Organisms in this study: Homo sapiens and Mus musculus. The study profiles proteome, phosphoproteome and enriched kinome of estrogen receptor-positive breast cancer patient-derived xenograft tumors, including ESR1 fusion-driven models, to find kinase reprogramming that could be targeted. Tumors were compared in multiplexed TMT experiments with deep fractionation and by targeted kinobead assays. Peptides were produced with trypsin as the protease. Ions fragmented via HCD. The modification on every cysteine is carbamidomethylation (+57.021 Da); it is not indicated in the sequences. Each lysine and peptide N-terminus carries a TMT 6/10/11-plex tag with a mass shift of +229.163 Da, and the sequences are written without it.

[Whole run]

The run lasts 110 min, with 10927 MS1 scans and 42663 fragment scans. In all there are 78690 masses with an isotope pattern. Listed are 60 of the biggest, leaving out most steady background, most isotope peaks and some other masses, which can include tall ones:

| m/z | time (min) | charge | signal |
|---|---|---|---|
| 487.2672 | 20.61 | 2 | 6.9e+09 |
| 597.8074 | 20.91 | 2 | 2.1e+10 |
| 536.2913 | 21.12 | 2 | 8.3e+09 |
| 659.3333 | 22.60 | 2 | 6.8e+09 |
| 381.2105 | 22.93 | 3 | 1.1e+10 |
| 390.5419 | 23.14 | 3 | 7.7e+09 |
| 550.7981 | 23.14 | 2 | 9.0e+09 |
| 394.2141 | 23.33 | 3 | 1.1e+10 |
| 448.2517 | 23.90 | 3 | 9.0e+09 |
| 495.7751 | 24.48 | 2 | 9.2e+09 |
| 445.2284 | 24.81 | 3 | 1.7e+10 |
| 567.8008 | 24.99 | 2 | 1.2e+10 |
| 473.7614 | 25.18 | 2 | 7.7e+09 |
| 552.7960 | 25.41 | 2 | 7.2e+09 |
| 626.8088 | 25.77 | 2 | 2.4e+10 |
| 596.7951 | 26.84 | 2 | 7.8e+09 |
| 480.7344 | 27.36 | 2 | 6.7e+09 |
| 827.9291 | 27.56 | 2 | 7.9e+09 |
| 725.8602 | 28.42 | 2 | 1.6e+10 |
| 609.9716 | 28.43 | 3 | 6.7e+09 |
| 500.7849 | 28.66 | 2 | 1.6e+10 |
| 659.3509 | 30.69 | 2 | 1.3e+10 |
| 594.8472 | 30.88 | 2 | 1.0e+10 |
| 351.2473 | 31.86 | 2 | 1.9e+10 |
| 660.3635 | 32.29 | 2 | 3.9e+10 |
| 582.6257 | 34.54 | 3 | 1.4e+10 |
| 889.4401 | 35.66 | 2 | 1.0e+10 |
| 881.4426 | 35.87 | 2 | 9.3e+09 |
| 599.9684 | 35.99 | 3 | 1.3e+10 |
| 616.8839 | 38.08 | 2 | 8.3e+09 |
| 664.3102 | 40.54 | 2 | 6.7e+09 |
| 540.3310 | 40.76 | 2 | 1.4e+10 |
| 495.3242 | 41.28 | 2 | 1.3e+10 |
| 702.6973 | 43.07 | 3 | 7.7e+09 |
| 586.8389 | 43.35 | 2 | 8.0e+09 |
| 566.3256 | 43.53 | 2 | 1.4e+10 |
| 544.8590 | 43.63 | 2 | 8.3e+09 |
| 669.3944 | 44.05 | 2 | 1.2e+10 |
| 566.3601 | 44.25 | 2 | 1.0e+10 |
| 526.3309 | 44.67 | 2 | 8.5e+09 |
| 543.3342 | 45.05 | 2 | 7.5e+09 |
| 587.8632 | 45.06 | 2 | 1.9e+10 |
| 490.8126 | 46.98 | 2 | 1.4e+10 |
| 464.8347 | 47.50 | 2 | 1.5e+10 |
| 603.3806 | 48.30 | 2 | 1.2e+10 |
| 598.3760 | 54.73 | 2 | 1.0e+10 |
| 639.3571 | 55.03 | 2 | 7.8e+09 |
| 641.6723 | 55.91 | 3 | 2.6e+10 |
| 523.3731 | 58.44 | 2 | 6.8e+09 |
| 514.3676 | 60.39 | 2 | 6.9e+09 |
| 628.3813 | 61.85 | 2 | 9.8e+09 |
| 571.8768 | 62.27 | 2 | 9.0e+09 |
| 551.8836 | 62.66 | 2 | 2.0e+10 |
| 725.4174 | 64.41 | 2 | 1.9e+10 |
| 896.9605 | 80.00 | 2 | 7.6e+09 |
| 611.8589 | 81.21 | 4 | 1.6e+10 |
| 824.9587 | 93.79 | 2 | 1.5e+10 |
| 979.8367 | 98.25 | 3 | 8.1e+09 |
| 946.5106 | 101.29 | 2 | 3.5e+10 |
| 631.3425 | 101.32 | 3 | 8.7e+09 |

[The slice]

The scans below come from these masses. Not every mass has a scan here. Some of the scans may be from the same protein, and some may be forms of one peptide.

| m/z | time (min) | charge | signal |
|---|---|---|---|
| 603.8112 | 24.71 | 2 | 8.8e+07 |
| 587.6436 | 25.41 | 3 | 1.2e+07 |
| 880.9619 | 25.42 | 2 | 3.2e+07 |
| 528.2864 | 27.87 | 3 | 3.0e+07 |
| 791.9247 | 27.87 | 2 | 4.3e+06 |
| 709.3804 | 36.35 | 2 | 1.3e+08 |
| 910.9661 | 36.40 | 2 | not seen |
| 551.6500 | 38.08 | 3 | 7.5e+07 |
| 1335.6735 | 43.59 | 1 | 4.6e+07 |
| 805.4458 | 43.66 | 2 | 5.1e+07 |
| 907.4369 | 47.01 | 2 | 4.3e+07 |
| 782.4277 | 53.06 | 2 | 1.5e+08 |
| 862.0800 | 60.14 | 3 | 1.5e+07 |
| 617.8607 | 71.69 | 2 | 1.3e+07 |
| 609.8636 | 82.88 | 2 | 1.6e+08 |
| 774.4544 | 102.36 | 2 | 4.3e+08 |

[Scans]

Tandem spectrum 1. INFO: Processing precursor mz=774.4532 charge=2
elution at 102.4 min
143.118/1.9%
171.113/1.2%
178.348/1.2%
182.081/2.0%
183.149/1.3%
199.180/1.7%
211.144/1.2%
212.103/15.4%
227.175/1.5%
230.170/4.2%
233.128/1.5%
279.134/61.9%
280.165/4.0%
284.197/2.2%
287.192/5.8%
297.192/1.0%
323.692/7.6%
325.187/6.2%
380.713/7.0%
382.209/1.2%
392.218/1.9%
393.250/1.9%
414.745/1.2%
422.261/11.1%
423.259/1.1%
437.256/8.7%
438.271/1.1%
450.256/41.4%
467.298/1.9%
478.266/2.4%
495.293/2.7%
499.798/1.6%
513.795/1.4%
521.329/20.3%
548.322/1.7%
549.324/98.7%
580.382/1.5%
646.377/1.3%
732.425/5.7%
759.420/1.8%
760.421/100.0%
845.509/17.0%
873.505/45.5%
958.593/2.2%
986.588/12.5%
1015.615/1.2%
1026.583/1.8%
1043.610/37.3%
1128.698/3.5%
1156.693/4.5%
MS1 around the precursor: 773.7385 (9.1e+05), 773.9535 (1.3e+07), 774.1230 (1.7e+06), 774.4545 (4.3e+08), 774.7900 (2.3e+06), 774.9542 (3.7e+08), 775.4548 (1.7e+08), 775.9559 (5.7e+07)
Potential peptides:
#1 GYVPNLLGIIPY (99%)
Protein: Mitochondrial adenyl nucleotide antiporter SLC25A24 (SLC25A24, Q6NUK1)
What each peak is:
ion	m/z
int LG-CO	143.12
int LG	171.11
y1	182.08
int IP-CO	183.15
int LL-CO	199.18
int IP	211.14
int PN	212.10
int LL	227.18
tag ion	230.17
y2	279.13
int LLG	284.20
b1	287.19
int PNL	325.19
y3	392.22
a2	422.26
int PNLL	438.27
b2	450.26
int PNLLG	495.29
a3	521.33
b3	549.32
b4	646.38
a5	732.43
b5	760.42
a6	845.51
b6	873.51
a7	958.59
b7	986.59
a8	1015.62
b8-NH3	1026.58
b8	1043.61
a9	1128.70
b9	1156.69

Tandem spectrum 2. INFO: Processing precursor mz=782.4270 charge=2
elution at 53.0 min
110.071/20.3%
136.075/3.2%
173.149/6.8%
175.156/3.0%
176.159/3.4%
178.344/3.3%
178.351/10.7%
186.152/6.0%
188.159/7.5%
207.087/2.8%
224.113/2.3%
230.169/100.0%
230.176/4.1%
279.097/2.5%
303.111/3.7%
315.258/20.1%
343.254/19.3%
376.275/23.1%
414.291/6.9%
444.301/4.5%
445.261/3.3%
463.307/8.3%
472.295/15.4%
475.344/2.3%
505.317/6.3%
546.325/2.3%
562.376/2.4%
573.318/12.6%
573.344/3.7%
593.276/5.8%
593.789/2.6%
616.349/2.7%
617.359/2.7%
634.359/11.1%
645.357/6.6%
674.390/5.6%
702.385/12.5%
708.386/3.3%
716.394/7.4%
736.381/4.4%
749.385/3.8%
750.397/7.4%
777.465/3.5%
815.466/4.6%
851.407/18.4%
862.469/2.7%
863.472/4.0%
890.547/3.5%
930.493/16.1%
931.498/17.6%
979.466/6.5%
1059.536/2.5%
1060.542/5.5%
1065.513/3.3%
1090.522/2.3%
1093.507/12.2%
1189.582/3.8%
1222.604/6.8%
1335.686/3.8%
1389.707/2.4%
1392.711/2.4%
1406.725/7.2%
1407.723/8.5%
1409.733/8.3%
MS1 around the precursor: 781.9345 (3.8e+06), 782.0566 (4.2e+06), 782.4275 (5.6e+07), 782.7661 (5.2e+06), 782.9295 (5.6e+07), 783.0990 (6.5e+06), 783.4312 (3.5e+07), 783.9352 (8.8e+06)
Potential peptides:
#1 LETELDEEK (99%)
Protein: Cingulin (CGN, Q9P2M7)
What each peak is:
ion	m/z
tag ion	230.17
a1	315.26
b1	343.25
y1	376.28
a2	444.30
b2	472.30
y2	505.32
b3	573.34
y3-H2O	616.35
y3	634.36
a4	674.39
b4	702.39
y4	749.39
b5	815.47
y5	862.47
b6	930.49
b6 isotope	931.50
b7	1059.54
Likely co-fragmented peptide: IACAAVDCVK [z=2] - b2 414.29, y2 475.34, b4 645.36, b5 716.39, y4 750.40, b8 1090.52, b9 1189.58, y9 1222.60

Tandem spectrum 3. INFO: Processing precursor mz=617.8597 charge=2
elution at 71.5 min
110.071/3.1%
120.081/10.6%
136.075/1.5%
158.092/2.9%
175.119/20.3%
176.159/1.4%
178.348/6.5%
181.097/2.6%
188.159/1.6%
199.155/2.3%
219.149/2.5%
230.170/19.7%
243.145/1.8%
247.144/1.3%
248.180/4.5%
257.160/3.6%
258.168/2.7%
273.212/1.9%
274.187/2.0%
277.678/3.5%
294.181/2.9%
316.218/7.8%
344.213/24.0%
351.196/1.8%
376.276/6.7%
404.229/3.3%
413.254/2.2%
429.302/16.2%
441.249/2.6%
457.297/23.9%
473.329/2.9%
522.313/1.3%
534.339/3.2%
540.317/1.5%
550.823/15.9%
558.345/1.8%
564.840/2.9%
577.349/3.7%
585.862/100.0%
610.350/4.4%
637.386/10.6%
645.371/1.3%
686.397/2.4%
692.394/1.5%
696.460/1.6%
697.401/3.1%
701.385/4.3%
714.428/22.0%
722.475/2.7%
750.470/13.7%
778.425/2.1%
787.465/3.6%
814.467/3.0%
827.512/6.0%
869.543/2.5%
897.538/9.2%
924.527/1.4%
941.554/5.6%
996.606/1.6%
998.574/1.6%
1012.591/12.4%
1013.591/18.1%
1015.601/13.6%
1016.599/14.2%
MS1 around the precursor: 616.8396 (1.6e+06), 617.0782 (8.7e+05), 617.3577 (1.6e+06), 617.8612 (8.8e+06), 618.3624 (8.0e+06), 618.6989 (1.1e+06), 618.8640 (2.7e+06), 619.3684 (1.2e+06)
Potential peptides:
#1 NIPM(+15.99)LFVR (99%)
Protein: U6 snRNA-associated Sm-like protein LSm3 (LSM3, P62310)
What each peak is:
ion	m/z
immonium F	120.08
y1-NH3	158.09
y1	175.12
tag ion	230.17
y2-NH3	257.16
y2	274.19
a1	316.22
b1	344.21
y3-NH3	404.23
a2	429.30
b2	457.30
y4	534.34
precursor-CH4SO²⁺	585.86
b4-CH4SO	637.39
b4	701.39
y6-CH4SO	714.43
b5-CH4SO	750.47
y6	778.43
b5	814.47
y7-CH4SO	827.51
b6-CH4SO	897.54
b7-CH4SO	996.61

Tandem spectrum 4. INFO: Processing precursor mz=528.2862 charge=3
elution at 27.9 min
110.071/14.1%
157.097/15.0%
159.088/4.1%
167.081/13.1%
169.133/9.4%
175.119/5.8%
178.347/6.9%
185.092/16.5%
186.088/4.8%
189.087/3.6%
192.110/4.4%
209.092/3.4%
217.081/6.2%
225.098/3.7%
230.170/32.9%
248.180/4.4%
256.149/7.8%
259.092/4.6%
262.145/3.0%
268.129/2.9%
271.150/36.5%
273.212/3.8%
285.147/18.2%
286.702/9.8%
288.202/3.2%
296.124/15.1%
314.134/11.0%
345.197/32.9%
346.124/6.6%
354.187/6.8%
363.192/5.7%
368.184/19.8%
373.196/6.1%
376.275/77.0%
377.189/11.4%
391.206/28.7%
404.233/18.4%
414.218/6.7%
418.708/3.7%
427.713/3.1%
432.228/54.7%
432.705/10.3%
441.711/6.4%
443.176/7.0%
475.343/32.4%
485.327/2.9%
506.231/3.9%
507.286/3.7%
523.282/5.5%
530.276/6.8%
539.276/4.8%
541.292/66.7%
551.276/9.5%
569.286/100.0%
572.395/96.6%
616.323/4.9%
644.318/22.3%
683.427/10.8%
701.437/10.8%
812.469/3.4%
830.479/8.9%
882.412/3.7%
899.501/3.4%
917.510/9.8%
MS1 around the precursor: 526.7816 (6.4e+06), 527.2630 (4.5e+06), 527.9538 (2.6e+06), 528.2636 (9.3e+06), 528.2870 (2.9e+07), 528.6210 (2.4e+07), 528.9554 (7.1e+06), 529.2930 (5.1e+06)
Potential peptides:
#1 DSHPSEEPVK (99%)
Protein: Probable ATP-dependent RNA helicase DDX59 (DDX59, Q5T1V6)
What each peak is:
ion	m/z
immonium H	110.07
int PS-CO	157.10
int PS-H2O	167.08
int PS	185.09
int SE-CO	189.09
int SE	217.08
int SH	225.10
tag ion	230.17
int EE	259.09
b3²⁺	285.15
y3²⁺	286.70
int PSE-H2O	296.12
int PSE	314.13
b1	345.20
int SEE	346.12
b5-H2O²⁺	368.18
y1	376.28
b5²⁺	377.19
a2	404.23
b2-H2O	414.22
b2	432.23
b6-H2O²⁺	432.71
b6²⁺	441.71
int PSEE	443.18
y2	475.34
b7²⁺	506.23
a3	541.29
b3-H2O	551.28
b3	569.29
y3	572.40
y4-H2O	683.43
y4	701.44
y5-H2O	812.47
y5	830.48
b6	882.41
y6-H2O	899.50
y6	917.51

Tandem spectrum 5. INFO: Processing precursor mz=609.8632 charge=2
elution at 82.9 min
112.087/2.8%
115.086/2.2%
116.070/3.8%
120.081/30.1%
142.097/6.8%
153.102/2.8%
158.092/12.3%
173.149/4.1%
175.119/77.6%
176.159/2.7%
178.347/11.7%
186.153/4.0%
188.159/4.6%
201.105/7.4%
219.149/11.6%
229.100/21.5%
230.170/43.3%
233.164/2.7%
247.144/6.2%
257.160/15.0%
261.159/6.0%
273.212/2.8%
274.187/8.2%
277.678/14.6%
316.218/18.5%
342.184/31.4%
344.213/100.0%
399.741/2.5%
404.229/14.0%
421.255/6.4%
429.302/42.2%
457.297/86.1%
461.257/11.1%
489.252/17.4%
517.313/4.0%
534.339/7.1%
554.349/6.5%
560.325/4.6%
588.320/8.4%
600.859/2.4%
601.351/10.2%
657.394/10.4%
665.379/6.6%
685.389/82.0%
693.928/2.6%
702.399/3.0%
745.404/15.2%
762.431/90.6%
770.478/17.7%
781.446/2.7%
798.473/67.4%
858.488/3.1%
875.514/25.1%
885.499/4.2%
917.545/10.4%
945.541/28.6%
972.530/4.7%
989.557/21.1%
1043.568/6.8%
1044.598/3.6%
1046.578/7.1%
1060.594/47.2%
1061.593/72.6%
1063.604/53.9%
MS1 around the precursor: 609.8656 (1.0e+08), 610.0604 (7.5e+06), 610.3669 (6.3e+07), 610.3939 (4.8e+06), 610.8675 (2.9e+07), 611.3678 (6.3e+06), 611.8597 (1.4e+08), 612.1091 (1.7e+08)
Relative to scan 3, the neutral mass is about 15.99 Da lighter. Recurring here: scan 3's b1, b2, y1, y2 and y4. Shifted by that mass: that scan's b4 to 685.39, b5 to 798.47, y6 to 762.43.
Potential peptides:
#1 NIPMLFVR (99%)
Protein: U6 snRNA-associated Sm-like protein LSm3 (LSM3, P62310)
What each peak is:
ion	m/z
immonium R-NH3	112.09
immonium F	120.08
y1-NH3	158.09
y1	175.12
int PM-CO	201.11
int FV-CO	219.15
int PM	229.10
tag ion	230.17
int LF-CO	233.16
int FV	247.14
y2-NH3	257.16
int LF	261.16
y2	274.19
a1	316.22
int IPM	342.18
b1	344.21
y3-NH3	404.23
y3	421.26
a2	429.30
b2	457.30
int PMLF	489.25
y4-NH3	517.31
y4	534.34
b3	554.35
int PMLFV	588.32
precursor-H2O²⁺	600.86
precursor-NH3²⁺	601.35
a4	657.39
y5	665.38
b4	685.39
y6-NH3	745.40
y6	762.43
a5	770.48
b5-NH3	781.45
b5	798.47
y7-NH3	858.49
y7	875.51
a6	917.55
b6	945.54

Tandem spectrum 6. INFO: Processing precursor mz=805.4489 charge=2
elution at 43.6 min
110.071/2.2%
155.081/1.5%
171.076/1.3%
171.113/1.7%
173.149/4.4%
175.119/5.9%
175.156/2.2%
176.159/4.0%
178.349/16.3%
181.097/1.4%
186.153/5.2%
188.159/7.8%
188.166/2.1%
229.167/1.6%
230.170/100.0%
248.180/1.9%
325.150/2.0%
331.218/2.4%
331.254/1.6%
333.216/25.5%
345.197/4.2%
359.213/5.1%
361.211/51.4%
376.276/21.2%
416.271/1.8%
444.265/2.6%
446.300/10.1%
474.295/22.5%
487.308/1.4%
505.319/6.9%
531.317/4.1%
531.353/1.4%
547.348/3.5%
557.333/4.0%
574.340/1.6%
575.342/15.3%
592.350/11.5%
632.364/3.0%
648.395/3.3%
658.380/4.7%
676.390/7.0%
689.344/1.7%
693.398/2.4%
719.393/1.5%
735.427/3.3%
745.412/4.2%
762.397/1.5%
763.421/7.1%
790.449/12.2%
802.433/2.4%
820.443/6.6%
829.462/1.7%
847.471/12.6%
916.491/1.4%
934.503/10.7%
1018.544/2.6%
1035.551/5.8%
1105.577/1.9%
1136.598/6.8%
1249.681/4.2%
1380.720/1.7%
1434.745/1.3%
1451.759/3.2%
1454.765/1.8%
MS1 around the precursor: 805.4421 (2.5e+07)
Potential peptides:
#1 MITTSGPTSEK (99%)
Protein: Mitogen-activated protein kinase kinase kinase 7 (MAP3K7, O43318)
What each peak is:
ion	m/z
int GP	155.08
tag ion	230.17
a1	333.22
b1	361.21
y1	376.28
a2	446.30
b2	474.30
y2-H2O	487.31
y2	505.32
a3	547.35
b3-H2O	557.33
y3-H2O	574.34
b3	575.34
y3	592.35
a4	648.40
b4-H2O	658.38
b4	676.39
y4	693.40
a5	735.43
b5-H2O	745.41
b5	763.42
y5	790.45
b6-H2O	802.43
b6	820.44
y6-H2O	829.46
y6	847.47
y7-H2O	916.49
y7	934.50
b8	1018.54
y8	1035.55
b9	1105.58
y9	1136.60
y10	1249.68

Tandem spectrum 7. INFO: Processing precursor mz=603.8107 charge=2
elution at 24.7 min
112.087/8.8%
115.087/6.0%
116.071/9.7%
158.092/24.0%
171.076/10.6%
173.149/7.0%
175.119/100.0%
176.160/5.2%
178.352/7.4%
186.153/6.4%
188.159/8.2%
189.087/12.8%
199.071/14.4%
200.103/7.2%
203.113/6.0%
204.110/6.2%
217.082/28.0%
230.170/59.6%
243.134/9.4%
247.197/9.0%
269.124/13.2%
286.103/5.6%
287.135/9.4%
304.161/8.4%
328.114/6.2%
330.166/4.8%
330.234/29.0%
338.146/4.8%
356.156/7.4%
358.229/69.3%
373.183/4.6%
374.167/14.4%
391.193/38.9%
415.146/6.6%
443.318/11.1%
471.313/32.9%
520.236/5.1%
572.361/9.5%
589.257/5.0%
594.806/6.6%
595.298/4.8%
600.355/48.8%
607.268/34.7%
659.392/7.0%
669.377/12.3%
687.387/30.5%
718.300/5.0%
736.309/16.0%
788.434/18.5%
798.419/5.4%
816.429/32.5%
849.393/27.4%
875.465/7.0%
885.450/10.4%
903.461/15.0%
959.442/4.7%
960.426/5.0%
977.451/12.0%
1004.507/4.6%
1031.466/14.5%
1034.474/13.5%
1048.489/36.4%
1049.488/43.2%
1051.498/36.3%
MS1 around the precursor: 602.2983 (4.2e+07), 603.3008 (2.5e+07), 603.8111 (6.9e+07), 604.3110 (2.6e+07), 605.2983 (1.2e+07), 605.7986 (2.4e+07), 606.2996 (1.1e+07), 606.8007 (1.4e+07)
Potential peptides:
#1 QIESESER (99%)
Protein: Mitogen-activated protein kinase kinase kinase 7 (MAP3K7, O43318)
What each peak is:
ion	m/z
immonium R-NH3	112.09
y1-NH3	158.09
y1	175.12
int ES-CO	189.09
int ES-H2O	199.07
int ES	217.08
tag ion	230.17
int IE	243.13
y2-NH3	287.14
y2	304.16
int IES	330.17
a1	330.23
b1	358.23
y3-H2O	373.18
y3-NH3	374.17
y3	391.19
a2	443.32
b2	471.31
y4	520.24
a3	572.36
y5-H2O	589.26
precursor-H2O²⁺	594.81
precursor-NH3²⁺	595.30
b3	600.36
y5	607.27
a4	659.39
b4-H2O	669.38
b4	687.39
y6-H2O	718.30
y6	736.31
a5	788.43
b5-H2O	798.42
b5	816.43
y7	849.39
a6	875.47
b6-H2O	885.45
b6	903.46

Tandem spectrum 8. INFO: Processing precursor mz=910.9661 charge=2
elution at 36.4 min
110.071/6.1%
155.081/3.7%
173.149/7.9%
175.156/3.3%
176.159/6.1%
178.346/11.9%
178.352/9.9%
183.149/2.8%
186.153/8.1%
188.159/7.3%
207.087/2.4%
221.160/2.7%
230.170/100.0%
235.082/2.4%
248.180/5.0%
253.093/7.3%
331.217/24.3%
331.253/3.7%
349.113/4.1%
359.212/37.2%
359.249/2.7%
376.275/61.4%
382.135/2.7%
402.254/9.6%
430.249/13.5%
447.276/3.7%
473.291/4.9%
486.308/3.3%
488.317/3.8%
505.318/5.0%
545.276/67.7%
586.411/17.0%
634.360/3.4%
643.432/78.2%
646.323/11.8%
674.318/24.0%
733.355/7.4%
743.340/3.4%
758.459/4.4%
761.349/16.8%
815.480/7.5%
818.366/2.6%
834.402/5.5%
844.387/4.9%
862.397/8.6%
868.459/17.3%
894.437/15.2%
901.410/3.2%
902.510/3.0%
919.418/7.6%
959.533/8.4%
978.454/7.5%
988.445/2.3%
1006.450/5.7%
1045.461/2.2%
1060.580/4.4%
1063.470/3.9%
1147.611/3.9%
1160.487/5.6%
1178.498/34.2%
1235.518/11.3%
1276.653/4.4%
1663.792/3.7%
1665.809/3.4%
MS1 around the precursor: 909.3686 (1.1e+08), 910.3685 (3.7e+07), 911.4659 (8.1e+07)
Potential peptides:
#1 EADESTGSGDGPIK (99%)
Protein: Calmegin (CLGN, O14967)
What each peak is:
ion	m/z
int GP	155.08
tag ion	230.17
a1	331.22
b1	359.21
y1-NH3	359.25
y1	376.28
a2	402.25
b2	430.25
b3	545.28
y3	586.41
y4	643.43
a4	646.32
b4	674.32
a5	733.36
b5-H2O	743.34
y5	758.46
b5	761.35
y6	815.48
a6	834.40
b6-H2O	844.39
b6	862.40
b7-H2O	901.41
y7	902.51
b7	919.42
y8	959.53
a8	978.45
b8-H2O	988.45
b8	1006.45
b9-H2O	1045.46
y9	1060.58
b9	1063.47
y10	1147.61
b10-H2O	1160.49
b10	1178.50
b11	1235.52
y11	1276.65

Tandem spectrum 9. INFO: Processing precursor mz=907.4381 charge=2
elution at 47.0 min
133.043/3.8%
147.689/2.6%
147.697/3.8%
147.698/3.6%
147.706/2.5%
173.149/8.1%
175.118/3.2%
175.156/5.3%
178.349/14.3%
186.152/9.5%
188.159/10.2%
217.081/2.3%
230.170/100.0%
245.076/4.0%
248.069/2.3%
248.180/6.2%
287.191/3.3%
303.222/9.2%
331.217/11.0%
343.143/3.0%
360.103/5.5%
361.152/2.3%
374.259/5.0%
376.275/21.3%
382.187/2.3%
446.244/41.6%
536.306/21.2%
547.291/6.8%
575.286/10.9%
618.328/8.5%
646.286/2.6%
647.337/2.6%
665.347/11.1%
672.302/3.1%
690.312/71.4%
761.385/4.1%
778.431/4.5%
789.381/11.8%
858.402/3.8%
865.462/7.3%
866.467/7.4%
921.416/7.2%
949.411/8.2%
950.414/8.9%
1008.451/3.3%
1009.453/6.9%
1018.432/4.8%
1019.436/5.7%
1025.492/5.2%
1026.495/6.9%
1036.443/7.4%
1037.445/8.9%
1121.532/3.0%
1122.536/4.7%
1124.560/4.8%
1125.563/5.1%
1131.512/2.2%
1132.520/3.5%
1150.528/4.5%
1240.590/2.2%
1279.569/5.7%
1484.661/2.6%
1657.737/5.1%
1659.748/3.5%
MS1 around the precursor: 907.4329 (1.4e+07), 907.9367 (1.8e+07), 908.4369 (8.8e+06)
Potential peptides:
#1 TDEDVCSLECK (99%)
Protein: Probable ATP-dependent RNA helicase DDX59 (DDX59, Q5T1V6)
What each peak is:
ion	m/z
immonium C(cam)	133.04
int DE-CO	217.08
tag ion	230.17
int DE	245.08
int CS	248.07
a1	303.22
b1	331.22
int CSL-H2O	343.14
int DED	360.10
int CSL	361.15
y1	376.28
b2	446.24
y2	536.31
a3	547.29
b3	575.29
y3-H2O	647.34
y3	665.35
b4-H2O	672.30
b4	690.31
a5	761.39
y4	778.43
b5	789.38
y5	865.46
y5 isotope	866.47
a6	921.42
b6	949.41
b6 isotope	950.41
a7	1008.45
b7-H2O	1018.43
b7-H2O isotope	1019.44
y6	1025.49
b7	1036.44
b7 isotope	1037.45
y7	1124.56
y7 isotope	1125.56
b8-H2O	1131.51

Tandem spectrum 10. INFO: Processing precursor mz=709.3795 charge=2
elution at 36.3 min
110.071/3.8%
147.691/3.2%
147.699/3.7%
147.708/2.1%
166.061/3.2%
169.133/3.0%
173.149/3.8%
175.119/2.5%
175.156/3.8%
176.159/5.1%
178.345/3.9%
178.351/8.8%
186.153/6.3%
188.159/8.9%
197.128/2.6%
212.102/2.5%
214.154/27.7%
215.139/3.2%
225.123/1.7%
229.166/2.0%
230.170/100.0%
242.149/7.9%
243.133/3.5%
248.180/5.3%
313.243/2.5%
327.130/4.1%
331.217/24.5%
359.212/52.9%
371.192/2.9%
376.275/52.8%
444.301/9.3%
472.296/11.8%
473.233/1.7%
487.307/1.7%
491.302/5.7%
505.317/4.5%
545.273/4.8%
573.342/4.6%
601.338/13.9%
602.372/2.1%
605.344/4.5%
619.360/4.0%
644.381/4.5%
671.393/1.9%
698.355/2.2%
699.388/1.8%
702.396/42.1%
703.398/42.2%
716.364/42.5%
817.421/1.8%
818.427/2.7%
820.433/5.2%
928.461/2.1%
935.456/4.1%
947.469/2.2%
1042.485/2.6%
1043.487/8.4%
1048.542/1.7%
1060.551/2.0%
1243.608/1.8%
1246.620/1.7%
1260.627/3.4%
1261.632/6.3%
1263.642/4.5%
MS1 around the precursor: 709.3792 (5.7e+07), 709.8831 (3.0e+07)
Potential peptides:
#1 EIEDPNDK (99%)
Protein: Calmegin (CLGN, O14967)
What each peak is:
ion	m/z
int PN	212.10
int IE-CO	215.14
int IE-H2O	225.12
tag ion	230.17
int IE	243.13
int DPN	327.13
a1	331.22
b1	359.21
y1	376.28
a2	444.30
b2	472.30
y2	491.30
a3	573.34
b3	601.34
y3	605.34
b4-H2O	698.36
y4	702.40
b4	716.36
y5	817.42
y6-H2O	928.46
b7	1042.49

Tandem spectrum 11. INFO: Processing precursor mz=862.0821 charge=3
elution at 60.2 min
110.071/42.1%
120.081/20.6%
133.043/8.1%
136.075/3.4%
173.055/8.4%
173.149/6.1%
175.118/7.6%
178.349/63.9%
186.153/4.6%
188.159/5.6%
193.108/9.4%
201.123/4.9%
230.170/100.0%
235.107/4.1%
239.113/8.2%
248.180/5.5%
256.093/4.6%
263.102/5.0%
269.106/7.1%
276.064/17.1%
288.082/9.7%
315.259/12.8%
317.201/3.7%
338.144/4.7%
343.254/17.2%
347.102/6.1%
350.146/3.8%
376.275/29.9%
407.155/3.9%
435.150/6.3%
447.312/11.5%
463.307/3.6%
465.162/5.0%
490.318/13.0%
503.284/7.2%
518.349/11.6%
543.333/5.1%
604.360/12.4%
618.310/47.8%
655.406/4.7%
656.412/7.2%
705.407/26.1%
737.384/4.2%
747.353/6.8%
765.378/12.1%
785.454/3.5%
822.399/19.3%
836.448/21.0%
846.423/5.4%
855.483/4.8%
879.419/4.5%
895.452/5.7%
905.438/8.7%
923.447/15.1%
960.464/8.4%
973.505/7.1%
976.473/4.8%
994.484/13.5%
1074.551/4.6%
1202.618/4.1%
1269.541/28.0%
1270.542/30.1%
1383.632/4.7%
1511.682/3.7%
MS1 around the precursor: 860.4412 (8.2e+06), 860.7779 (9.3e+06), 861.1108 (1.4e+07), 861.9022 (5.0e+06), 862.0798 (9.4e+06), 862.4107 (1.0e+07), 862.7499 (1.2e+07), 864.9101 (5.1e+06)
Potential peptides:
#1 ICDFGTACDIQTHMTNNK (99%)
Protein: Mitogen-activated protein kinase kinase kinase 7 (MAP3K7, O43318)
What each peak is:
ion	m/z
immonium H	110.07
immonium F	120.08
immonium C(cam)	133.04
tag ion	230.17
int DF-CO	235.11
int TH	239.11
int DF	263.10
int HM	269.11
int CD	276.06
a1	315.26
b1	343.25
int ACD	347.10
y1	376.28
y2	490.32
b2	503.28
y3	604.36
b3	618.31
y4	705.41
a4	737.38
b4	765.38
b5	822.40
y5	836.45
a6	895.45
b6-H2O	905.44
b6	923.45
y6	973.51
b7-H2O	976.47
b7	994.48
y7	1074.55
y8	1202.62
b9	1269.54
b9 isotope	1270.54

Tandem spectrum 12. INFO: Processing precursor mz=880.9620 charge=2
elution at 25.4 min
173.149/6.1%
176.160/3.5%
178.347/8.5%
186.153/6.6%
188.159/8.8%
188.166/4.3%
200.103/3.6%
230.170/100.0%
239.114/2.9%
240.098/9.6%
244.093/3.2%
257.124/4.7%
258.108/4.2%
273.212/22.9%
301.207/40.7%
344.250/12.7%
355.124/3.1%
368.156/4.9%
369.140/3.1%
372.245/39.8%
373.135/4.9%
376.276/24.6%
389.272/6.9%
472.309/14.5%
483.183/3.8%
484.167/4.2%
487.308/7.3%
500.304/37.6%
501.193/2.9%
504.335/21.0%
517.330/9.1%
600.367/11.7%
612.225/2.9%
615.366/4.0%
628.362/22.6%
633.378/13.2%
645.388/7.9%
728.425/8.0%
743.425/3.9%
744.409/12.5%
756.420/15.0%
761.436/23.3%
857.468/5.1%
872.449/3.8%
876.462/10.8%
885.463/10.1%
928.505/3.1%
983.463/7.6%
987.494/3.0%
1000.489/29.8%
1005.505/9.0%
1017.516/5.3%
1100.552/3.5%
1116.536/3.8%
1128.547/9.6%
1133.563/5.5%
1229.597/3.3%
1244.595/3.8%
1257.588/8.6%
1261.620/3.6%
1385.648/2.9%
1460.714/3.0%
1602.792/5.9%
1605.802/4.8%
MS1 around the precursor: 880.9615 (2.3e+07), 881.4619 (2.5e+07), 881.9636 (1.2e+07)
Potential peptides:
#1 AAQQQEDQEQK (99%)
Protein: Immunoglobulin-binding protein 1 (Igbp1, Q61249, Mus musculus)
What each peak is:
ion	m/z
int AQ	200.10
tag ion	230.17
int QE-H2O	240.10
int DQ	244.09
int QQ	257.12
int QE	258.11
a1	273.21
b1	301.21
a2	344.25
int QED-H2O	355.12
b2	372.25
int QED	373.14
y1	376.28
a3	472.31
y2-NH3	487.31
b3	500.30
int QQED	501.19
y2	504.34
a4	600.37
y3-H2O	615.37
b4	628.36
y3	633.38
a5	728.43
y4-H2O	743.43
y4-NH3	744.41
b5	756.42
y4	761.44
a6	857.47
precursor-NH3²⁺	872.45
y5	876.46
b6	885.46
b7-NH3	983.46
y6-H2O	987.49
b7	1000.49
y6	1005.51
a8	1100.55
y7-NH3	1116.54
b8	1128.55
y7	1133.56
a9	1229.60
y8-NH3	1244.60
b9	1257.59
y8	1261.62
b10	1385.65
y10	1460.71

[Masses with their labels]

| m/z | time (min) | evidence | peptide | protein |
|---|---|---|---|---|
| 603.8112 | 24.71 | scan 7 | QIESESER | MAP3K7 |
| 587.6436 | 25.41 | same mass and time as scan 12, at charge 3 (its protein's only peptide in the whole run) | AAQQQEDQEQK | Igbp1 (rests on one peptide) |
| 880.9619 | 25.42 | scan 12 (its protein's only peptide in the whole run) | AAQQQEDQEQK | Igbp1 (rests on one peptide) |
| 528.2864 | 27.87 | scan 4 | DSHPSEEPVK | DDX59 |
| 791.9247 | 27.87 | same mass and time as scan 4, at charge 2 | DSHPSEEPVK | DDX59 |
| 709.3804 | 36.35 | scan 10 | EIEDPNDK | CLGN |
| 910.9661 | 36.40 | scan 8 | EADESTGSGDGPIK | CLGN |
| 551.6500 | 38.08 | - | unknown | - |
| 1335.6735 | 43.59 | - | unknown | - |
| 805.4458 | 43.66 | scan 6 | MITTSGPTSEK | MAP3K7 |
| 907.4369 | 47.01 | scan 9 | TDEDVCSLECK | DDX59 |
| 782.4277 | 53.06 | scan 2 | LETELDEEK | CGN |
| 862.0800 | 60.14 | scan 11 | ICDFGTACDIQTHMTNNK | MAP3K7 |
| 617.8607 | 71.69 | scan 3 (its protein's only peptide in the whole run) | NIPM(+15.99)LFVR | LSM3 (rests on one peptide) |
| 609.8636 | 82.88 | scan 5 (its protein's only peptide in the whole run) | NIPMLFVR | LSM3 (rests on one peptide) |
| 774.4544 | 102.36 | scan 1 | GYVPNLLGIIPY | SLC25A24 |

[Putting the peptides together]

- Scans 4 and 9: 2 peptides of Probable ATP-dependent RNA helicase DDX59 (DDX59, Q5T1V6). These scans cover residues 83-92 and 122-132 of its 619 residues.
- Scans 6, 7 and 11: 3 peptides of Mitogen-activated protein kinase kinase kinase 7 (MAP3K7, O43318). These scans cover residues 64-71, 173-190 and 464-474 of its 606 residues.
- Scans 8 and 10: 2 peptides of Calmegin (CLGN, O14967). These scans cover residues 266-273 and 587-600 of its 610 residues.